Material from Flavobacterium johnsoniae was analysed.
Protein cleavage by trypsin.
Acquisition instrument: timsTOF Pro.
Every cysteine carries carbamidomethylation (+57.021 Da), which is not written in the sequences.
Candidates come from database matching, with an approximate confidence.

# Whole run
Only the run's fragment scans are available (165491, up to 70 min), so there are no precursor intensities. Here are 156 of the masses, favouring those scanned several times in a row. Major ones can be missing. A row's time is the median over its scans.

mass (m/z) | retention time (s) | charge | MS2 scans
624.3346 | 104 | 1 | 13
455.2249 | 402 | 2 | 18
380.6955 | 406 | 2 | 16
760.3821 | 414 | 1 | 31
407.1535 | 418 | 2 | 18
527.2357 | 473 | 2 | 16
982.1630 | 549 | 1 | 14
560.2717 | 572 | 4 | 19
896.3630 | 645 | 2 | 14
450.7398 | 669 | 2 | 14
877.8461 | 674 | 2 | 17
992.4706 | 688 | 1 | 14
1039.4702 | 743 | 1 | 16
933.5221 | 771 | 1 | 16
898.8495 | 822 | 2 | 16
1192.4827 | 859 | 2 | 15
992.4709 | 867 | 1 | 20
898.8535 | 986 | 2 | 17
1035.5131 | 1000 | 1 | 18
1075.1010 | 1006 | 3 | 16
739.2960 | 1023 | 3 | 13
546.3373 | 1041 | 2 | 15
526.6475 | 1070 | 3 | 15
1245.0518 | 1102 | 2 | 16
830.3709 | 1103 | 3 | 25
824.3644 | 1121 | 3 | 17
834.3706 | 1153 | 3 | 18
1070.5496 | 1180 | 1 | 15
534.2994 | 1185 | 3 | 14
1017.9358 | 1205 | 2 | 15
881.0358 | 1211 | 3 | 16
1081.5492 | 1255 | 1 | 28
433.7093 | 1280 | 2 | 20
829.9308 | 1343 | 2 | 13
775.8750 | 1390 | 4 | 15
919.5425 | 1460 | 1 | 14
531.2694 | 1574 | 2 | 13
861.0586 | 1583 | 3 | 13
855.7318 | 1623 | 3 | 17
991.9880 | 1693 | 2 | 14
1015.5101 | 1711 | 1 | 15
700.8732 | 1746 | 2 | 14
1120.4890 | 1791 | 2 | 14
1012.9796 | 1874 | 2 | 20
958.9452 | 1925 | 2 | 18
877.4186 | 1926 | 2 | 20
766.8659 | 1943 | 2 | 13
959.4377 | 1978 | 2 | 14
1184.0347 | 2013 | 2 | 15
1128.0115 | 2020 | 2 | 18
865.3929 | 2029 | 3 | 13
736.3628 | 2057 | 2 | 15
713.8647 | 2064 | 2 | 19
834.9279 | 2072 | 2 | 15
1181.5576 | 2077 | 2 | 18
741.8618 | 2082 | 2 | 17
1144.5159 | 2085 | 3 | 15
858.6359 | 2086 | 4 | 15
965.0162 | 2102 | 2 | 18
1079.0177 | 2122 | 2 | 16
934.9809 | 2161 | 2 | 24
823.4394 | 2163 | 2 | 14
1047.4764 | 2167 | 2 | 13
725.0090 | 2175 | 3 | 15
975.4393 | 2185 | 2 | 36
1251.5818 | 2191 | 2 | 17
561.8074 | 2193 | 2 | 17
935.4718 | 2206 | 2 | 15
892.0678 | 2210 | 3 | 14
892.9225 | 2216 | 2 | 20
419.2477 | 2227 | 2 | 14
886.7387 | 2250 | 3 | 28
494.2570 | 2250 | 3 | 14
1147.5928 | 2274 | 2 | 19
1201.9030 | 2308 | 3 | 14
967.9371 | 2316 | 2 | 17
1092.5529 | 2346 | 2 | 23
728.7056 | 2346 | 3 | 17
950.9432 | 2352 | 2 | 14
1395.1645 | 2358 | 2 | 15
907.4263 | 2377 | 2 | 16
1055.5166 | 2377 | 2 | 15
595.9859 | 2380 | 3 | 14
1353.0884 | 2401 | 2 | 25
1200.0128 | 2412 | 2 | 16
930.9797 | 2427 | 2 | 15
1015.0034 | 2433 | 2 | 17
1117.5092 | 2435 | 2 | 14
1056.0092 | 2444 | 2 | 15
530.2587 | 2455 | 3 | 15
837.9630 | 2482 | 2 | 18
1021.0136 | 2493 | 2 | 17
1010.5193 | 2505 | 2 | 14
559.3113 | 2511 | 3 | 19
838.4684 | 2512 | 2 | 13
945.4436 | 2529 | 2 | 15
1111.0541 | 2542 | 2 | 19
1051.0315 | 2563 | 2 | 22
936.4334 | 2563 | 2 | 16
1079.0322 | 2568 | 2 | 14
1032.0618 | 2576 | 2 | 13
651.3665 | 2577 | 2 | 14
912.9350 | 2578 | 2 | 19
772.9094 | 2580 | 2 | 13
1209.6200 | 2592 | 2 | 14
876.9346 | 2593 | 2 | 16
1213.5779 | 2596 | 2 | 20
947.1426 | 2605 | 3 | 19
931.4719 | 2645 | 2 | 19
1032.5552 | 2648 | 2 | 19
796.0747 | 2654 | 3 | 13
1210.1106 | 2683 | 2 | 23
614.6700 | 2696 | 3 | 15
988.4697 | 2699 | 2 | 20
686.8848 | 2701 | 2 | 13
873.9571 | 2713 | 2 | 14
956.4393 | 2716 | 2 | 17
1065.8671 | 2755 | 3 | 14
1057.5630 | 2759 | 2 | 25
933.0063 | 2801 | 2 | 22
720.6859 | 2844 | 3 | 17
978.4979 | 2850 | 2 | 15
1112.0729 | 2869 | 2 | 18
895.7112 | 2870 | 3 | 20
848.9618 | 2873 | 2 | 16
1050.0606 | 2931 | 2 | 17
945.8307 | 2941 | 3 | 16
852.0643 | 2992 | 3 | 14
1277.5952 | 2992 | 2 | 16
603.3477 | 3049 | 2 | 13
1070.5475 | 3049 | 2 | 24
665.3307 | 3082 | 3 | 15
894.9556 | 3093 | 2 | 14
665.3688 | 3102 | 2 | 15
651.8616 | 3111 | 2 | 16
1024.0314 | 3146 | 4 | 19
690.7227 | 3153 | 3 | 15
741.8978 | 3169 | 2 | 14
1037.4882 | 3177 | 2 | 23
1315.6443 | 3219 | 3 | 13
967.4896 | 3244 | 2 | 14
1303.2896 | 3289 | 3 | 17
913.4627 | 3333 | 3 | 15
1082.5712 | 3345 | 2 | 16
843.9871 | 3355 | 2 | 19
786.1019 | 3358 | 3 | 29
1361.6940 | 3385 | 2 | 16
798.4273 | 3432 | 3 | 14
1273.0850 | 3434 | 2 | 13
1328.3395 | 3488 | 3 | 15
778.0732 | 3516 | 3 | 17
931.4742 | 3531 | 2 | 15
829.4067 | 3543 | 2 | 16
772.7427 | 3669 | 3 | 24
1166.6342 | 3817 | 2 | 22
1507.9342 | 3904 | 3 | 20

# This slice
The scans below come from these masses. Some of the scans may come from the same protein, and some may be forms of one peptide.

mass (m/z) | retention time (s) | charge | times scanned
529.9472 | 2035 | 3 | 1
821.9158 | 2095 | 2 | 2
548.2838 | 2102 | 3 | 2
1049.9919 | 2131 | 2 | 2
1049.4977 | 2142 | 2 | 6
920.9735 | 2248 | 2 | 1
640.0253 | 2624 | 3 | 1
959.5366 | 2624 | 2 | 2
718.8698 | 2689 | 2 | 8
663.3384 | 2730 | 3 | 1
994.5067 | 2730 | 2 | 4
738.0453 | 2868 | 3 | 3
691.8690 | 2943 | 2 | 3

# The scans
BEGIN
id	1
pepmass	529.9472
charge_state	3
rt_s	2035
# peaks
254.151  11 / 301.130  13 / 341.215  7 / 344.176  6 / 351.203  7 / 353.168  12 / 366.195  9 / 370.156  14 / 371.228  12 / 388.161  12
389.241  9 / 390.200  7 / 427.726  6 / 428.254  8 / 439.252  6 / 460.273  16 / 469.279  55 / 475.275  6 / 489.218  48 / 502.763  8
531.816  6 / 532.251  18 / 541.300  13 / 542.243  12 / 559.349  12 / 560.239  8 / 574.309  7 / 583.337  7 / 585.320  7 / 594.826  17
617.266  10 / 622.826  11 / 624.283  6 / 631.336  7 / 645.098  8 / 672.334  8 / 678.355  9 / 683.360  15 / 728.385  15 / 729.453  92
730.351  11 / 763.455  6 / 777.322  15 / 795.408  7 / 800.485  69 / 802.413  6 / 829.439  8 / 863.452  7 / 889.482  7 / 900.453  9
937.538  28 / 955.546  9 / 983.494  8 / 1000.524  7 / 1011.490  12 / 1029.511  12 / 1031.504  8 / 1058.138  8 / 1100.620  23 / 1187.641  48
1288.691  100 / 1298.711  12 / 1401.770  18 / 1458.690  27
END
Peptide: EGITSYHAGLVAELK - almost certain
Protein: Outer membrane protein beta-barrel domain-containing protein (Fjoh_0127, A5FNR2)
Peak annotations: 301.13 YH internal, 371.23 y3-H2O, 388.16 SYH internal, 389.24 y3, 460.27 y4, 469.28 y9++, 559.35 y5, 585.32 y11-H2O++, 729.45 y7, 800.49 y8, 937.54 y9, 1011.49 b10-H2O, 1029.51 b10, 1100.62 y10, 1187.64 y11, 1288.69 y12, 1401.77 y13

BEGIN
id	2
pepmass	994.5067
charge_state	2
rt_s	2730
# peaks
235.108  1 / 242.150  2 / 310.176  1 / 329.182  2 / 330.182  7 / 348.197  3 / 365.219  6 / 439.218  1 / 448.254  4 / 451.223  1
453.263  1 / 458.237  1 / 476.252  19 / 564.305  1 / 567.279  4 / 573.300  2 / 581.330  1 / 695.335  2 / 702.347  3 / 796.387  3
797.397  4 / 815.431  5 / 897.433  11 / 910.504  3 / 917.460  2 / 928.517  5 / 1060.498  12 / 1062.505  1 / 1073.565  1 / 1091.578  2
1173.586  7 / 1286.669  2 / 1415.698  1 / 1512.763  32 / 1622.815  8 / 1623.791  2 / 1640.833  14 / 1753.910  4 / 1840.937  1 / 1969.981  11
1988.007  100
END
Peptide: FSIQPELLYTTQGAEYK - almost certain
Protein: Outer membrane protein beta-barrel domain-containing protein (Fjoh_0127, A5FNR2)
Peak annotations: 235.11 b2, 242.15 IQ internal, 310.18 y2, 329.18 SIQ internal, 330.18 b3-H2O, 348.20 b3, 439.22 y3, 448.25 a4, 458.24 b4-H2O, 476.25 b4, 567.28 y5, 573.30 b5, 695.34 y6, 702.35 b6, 796.39 y7, 815.43 b7, 897.43 y8, 910.50 b8-H2O, 928.52 b8, 1060.50 y9, 1073.57 b9-H2O, 1091.58 b9, 1173.59 y10, 1286.67 y11, 1415.70 y12, 1512.76 y13, 1622.82 y14-H2O, 1623.79 y14-NH3, 1640.83 y14, 1753.91 y15, 1840.94 y16, 1988.01 parent

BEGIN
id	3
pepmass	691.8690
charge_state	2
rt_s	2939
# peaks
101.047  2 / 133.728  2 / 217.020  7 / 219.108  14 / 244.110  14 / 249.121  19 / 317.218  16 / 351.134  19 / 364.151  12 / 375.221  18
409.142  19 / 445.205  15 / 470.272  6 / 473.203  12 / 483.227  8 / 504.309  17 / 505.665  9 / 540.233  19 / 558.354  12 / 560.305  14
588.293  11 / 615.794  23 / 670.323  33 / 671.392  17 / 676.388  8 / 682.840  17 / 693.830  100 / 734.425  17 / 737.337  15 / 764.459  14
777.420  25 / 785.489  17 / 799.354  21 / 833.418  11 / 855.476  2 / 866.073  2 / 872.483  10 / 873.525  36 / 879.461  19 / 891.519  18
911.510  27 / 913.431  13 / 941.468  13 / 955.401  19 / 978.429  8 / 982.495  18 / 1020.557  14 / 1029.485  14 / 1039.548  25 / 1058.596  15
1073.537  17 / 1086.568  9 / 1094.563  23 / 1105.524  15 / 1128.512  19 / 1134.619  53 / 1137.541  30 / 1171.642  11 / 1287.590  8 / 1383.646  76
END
Peptide: TFDFSLNAGLGLK - highly likely
Protein: Outer membrane protein beta-barrel domain-containing protein (Fjoh_0127, A5FNR2)
Peak annotations: 249.12 b2, 317.22 y3, 364.15 b3, 558.35 y6, 785.49 y8, 1105.52 b11-H2O, 1134.62 y11

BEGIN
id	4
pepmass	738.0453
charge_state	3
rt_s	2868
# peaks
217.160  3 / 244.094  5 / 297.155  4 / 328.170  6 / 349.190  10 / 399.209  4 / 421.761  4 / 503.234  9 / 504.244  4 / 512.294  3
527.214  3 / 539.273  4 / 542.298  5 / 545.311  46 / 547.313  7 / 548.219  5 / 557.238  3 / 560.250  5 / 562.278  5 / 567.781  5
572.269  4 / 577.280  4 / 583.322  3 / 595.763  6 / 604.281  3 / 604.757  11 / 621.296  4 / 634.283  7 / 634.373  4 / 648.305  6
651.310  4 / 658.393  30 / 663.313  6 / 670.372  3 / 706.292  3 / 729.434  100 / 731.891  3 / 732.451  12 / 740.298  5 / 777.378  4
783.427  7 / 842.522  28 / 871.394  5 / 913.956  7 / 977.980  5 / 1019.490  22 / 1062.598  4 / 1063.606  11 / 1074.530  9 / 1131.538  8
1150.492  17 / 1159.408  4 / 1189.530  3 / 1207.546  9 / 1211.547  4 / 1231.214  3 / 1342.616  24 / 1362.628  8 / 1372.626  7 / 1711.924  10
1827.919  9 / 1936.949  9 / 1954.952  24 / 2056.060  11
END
Peptide: SAVQDFKNEMGYIAIPVMAK - almost certain
Protein: Outer membrane protein beta-barrel domain-containing protein (Fjoh_0127, A5FNR2)
Peak annotations: 244.09 QD internal, 328.17 PVM internal, 349.19 y3, 421.76 y8++, 545.31 y5, 595.76 b11-NH3++, 604.28 b11++, 648.31 b6, 658.39 y6, 729.43 y7, 842.52 y8, 913.96 y16++, 977.98 y17++, 1019.49 b9, 1062.60 y10, 1189.53 b11-H2O, 1207.55 b11, 1711.92 y15, 1936.95 y17-H2O, 1954.95 y17

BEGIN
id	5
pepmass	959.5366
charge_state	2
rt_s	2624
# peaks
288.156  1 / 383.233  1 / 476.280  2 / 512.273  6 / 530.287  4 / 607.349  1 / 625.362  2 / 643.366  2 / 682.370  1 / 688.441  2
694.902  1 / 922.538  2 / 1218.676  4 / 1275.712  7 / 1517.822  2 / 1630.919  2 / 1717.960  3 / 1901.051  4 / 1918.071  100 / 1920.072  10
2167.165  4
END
Peptide: SLSLELGPQASFLVSNKK - almost certain
Protein: Outer membrane protein beta-barrel domain-containing protein (Fjoh_0127, A5FNR2)
Peak annotations: 288.16 b3, 383.23 b4-H2O, 476.28 y4, 512.27 b5-H2O, 530.29 b5, 625.36 b6-H2O, 643.37 b6, 682.37 b7-H2O, 688.44 y6, 694.90 y13++, 922.54 y8, 1218.68 y11, 1275.71 y12, 1517.82 y14, 1630.92 y15, 1717.96 y16, 1918.07 parent

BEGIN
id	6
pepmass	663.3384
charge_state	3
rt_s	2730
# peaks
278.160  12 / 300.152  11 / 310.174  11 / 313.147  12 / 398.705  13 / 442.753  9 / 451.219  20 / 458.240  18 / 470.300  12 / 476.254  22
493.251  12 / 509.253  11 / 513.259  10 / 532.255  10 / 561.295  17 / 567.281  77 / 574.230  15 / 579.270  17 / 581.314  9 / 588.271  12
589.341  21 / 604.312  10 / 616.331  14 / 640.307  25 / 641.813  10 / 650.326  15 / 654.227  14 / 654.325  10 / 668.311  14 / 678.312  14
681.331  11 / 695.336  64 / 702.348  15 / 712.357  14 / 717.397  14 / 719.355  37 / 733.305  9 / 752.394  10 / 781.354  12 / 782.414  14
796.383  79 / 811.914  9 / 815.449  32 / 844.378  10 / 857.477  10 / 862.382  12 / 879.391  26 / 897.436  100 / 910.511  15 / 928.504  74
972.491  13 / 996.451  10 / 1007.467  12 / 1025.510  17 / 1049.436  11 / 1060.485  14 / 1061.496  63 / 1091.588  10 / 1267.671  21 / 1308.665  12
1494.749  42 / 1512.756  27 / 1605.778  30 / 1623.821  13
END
Same neutral mass as scan 2, at another charge and at about the same time. Recurring here: that scan's b9, y2, y5, y6, y7, y8, y9 and y13.
Peptide: FSIQPELLYTTQGAEYK - almost certain
Protein: Outer membrane protein beta-barrel domain-containing protein (Fjoh_0127, A5FNR2)
Peak annotations: 310.17 y2, 458.24 b4-H2O, 476.25 b4, 567.28 y5, 616.33 PELLY internal, 678.31 y6-NH3, 695.34 y6, 702.35 b6, 796.38 y7, 811.91 y14-H2O++, 897.44 y8, 910.51 b8-H2O, 928.50 b8, 1060.49 y9, 1091.59 b9, 1494.75 y13-H2O, 1512.76 y13, 1623.82 y14-NH3

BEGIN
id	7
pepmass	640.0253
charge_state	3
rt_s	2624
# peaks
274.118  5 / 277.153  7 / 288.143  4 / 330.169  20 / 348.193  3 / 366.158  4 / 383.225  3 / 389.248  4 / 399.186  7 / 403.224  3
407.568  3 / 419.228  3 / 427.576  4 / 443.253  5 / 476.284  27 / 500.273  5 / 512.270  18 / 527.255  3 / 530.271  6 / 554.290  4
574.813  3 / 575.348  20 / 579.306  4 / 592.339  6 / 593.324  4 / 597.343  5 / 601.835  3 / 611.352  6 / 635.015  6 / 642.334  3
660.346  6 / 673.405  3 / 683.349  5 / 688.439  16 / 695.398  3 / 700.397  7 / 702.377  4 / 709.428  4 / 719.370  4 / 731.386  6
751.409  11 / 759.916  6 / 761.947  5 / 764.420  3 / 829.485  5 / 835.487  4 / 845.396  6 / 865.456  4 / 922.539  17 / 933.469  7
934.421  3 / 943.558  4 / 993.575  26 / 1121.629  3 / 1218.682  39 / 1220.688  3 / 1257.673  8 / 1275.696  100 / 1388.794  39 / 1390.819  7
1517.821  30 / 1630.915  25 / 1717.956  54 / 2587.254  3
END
The same neutral mass as scan 5, at another charge and at about the same time. Recurring here: that scan's y4, y6, y8, y11, y12, y14, y15 and y16.
Peptide: SLSLELGPQASFLVSNKK - almost certain
Protein: Outer membrane protein beta-barrel domain-containing protein (Fjoh_0127, A5FNR2)
Peak annotations: 348.19 SFL internal, 383.23 b4-H2O, 389.25 y3, 419.23 ASFL internal, 443.25 LSLE internal, 476.28 y4, 512.27 b5-H2O, 575.35 y5, 688.44 y6, 700.40 b7, 835.49 y7, 922.54 y8, 993.58 y9, 1121.63 y10, 1218.68 y11, 1257.67 y12-H2O, 1275.70 y12, 1388.79 y13, 1517.82 y14, 1630.92 y15, 1717.96 y16

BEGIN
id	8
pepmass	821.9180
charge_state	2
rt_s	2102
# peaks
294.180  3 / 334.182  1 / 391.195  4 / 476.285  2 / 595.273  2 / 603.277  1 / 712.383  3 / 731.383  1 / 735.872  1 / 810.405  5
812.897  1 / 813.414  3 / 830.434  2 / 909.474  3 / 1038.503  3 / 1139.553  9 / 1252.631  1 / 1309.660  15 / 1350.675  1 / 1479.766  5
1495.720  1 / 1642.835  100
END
Peptide: YGIGLTEVSKDADFK - almost certain
Protein: Outer membrane protein beta-barrel domain-containing protein (Fjoh_0127, A5FNR2)
Peak annotations: 294.18 y2, 334.18 b3, 391.20 b4, 595.27 y5, 731.38 y14-H2O++, 810.41 y7, 813.41 parent-NH3++, 909.47 y8, 1038.50 y9, 1139.55 y10, 1252.63 y11, 1309.66 y12, 1479.77 y14, 1642.84 parent

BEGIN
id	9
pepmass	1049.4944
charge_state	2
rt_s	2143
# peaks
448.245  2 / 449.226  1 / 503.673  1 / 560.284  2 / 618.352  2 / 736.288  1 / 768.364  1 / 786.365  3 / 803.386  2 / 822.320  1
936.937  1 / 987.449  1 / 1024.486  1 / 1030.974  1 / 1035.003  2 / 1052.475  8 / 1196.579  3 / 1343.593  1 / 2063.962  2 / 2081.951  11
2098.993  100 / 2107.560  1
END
Peptide: AGVNFANQTGGSDFNGISVDK - about even
Protein: Outer membrane protein beta-barrel domain-containing protein (Fjoh_0127, A5FNR2), if the peptide is right
Peak annotations: 448.25 y4, 560.28 b6, 618.35 y6

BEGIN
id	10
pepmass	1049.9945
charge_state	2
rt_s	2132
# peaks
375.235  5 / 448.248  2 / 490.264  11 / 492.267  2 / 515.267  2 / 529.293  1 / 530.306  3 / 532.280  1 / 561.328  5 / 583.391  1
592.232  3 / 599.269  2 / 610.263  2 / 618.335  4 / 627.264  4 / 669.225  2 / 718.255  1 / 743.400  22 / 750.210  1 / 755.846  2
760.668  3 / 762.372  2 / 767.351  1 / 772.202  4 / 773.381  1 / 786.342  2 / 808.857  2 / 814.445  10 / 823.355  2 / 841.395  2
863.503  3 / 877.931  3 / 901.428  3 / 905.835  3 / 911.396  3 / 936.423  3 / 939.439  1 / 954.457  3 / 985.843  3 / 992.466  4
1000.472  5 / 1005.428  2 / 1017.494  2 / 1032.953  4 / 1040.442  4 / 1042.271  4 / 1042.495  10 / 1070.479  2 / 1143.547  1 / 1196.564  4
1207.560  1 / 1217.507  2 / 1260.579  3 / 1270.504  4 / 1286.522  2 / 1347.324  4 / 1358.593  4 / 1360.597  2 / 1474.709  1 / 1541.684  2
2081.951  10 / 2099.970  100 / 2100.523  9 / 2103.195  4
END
Peptide: AGVNFANQTGGSDFN(+0.98)GISVDK - about even
Protein: Outer membrane protein beta-barrel domain-containing protein (Fjoh_0127, A5FNR2), if the peptide is right
Peak annotations: 448.25 y4, 561.33 y5, 618.34 y6, 936.42 y18++, 1000.47 b11-NH3, 1017.49 b11, 1196.56 y12

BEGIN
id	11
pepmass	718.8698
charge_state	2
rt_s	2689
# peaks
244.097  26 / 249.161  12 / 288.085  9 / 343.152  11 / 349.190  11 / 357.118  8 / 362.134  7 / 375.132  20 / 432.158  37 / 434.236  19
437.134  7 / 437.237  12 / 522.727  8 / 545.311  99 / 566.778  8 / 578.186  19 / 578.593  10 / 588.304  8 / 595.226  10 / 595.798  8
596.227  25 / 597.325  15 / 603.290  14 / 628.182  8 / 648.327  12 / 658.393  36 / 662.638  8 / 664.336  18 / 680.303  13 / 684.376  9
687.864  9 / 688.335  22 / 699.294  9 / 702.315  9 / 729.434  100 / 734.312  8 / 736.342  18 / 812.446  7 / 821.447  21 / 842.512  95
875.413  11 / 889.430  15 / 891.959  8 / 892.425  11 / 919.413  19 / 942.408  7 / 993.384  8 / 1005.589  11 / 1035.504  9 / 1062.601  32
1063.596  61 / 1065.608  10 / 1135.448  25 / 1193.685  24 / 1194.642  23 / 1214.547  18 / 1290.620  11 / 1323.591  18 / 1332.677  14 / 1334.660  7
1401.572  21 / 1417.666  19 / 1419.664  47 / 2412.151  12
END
Compared with scan 4, this peptide measures about 775.39 Da lighter. Recurring here: that scan's y3, y5, y6, y7, y8 and y10. Moved by the same mass: scan 4's b9 to 244.10 (b2 here), b11 to 432.16 (b4 here).
Peptide: NEMGYIAIPVMAK - almost certain
Protein: Outer membrane protein beta-barrel domain-containing protein (Fjoh_0127, A5FNR2)
Peak annotations: 244.10 b2, 349.19 y3, 357.12 b3-H2O, 375.13 b3, 432.16 b4, 545.31 y5, 578.19 b5-NH3, 595.23 b5, 597.33 y11++, 658.39 y6, 729.43 y7, 842.51 y8, 892.43 b8, 1005.59 y9, 1062.60 y10, 1290.62 b12

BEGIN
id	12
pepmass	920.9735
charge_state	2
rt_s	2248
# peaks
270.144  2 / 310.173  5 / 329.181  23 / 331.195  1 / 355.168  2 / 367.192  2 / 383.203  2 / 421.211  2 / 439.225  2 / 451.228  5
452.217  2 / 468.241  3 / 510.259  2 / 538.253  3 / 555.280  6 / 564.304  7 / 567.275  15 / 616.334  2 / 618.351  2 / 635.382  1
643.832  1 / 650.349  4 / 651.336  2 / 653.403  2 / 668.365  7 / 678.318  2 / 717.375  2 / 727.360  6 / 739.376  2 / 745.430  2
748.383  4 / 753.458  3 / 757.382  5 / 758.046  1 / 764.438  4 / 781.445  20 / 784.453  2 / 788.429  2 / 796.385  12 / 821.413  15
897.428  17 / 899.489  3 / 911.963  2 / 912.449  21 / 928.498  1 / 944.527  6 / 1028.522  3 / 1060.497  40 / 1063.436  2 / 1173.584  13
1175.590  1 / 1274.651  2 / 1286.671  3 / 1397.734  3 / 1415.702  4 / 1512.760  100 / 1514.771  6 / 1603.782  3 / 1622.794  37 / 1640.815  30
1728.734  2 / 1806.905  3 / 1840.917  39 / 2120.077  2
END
Compared with scan 6, the neutral mass is about 147.06 Da lighter. Recurring here: that scan's y2, y5, y7, y8, y9 and y13. Shifted by that mass: that scan's b6 to 555.28 (b5 here), b8 to 781.45 (b7 here), b9 to 944.53 (b8 here).
Peptide: SIQPELLYTTQGAEYK - almost certain
Protein: Outer membrane protein beta-barrel domain-containing protein (Fjoh_0127, A5FNR2)
Peak annotations: 310.17 y2, 329.18 b3, 421.21 y3-H2O, 439.23 y3, 510.26 y4, 538.25 b5-NH3, 555.28 b5, 567.28 y5, 616.33 PELLY internal, 643.83 y11++, 650.35 b6-H2O, 651.34 b6-NH3, 668.37 b6, 678.32 y6-NH3, 748.38 y13-NH3++, 781.45 b7, 796.39 y7, 897.43 y8, 911.96 parent-H2O++, 912.45 parent-NH3++, 944.53 b8, 1028.52 b9-NH3, 1060.50 y9, 1173.58 y10, 1274.65 b11, 1286.67 y11, 1415.70 y12, 1512.76 y13, 1622.79 y14-H2O, 1640.82 y14

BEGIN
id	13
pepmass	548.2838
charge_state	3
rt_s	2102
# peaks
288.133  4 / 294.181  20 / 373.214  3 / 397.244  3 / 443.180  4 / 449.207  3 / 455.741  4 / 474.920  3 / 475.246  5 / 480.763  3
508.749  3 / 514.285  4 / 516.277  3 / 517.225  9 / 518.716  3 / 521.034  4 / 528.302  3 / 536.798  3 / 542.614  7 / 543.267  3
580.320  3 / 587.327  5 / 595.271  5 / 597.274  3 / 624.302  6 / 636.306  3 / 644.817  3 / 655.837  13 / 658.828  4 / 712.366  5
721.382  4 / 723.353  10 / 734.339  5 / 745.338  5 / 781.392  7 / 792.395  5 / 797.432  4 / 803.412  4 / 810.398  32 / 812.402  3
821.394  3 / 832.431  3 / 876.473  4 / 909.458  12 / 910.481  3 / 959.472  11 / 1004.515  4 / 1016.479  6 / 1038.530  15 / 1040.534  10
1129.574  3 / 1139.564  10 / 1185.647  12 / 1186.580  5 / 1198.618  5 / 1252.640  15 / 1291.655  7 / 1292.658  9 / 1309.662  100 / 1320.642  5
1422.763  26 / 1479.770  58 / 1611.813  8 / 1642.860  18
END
The same neutral mass as scan 8, in a different charge state and at about the same time. Shared peaks include that scan's y2, y5, y7, y8, y10, y11, y12 and y14.
Peptide: YGIGLTEVSKDADFK - almost certain
Protein: Outer membrane protein beta-barrel domain-containing protein (Fjoh_0127, A5FNR2)
Peak annotations: 294.18 y2, 474.92 y13+++, 516.28 b10-NH3++, 595.27 y5, 792.40 y7-H2O, 810.40 y7, 909.46 y8, 1139.56 y10, 1252.64 y11, 1291.66 y12-H2O, 1292.66 y12-H2O 13C, 1309.66 y12, 1422.76 y13, 1479.77 y14

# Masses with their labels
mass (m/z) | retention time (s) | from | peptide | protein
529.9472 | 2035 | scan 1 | EGITSYHAGLVAELK | Outer membrane protein beta-barrel domain-containing protein (A5FNR2)
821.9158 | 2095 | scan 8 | YGIGLTEVSKDADFK | Outer membrane protein beta-barrel domain-containing protein (A5FNR2)
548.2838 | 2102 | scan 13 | YGIGLTEVSKDADFK | Outer membrane protein beta-barrel domain-containing protein (A5FNR2)
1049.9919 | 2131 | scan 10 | AGVNFANQTGGSDFN(+0.98)GISVDK (only a guess) | Outer membrane protein beta-barrel domain-containing protein (A5FNR2), if the peptide is right
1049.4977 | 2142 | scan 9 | AGVNFANQTGGSDFNGISVDK (uncertain) | Outer membrane protein beta-barrel domain-containing protein (A5FNR2), if the peptide is right
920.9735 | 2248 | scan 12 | SIQPELLYTTQGAEYK | Outer membrane protein beta-barrel domain-containing protein (A5FNR2)
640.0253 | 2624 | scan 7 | SLSLELGPQASFLVSNKK | Outer membrane protein beta-barrel domain-containing protein (A5FNR2)
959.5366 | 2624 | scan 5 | SLSLELGPQASFLVSNKK | Outer membrane protein beta-barrel domain-containing protein (A5FNR2)
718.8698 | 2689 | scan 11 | NEMGYIAIPVMAK | Outer membrane protein beta-barrel domain-containing protein (A5FNR2)
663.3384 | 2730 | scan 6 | FSIQPELLYTTQGAEYK | Outer membrane protein beta-barrel domain-containing protein (A5FNR2)
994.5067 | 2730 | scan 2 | FSIQPELLYTTQGAEYK | Outer membrane protein beta-barrel domain-containing protein (A5FNR2)
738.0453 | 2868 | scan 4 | SAVQDFKNEMGYIAIPVMAK | Outer membrane protein beta-barrel domain-containing protein (A5FNR2)
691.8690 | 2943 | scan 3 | TFDFSLNAGLGLK | Outer membrane protein beta-barrel domain-containing protein (A5FNR2)

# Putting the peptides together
- Scans 1, 2, 3, 4, 5, 6, 7, 8, 11, 12 and 13: 8 peptides of Outer membrane protein beta-barrel domain-containing protein (Fjoh_0127, A5FNR2). These scans cover residues 50-64, 69-105, 111-128, 137-149 and 160-174 of its 186 residues. Scans 9 and 10 may belong here too.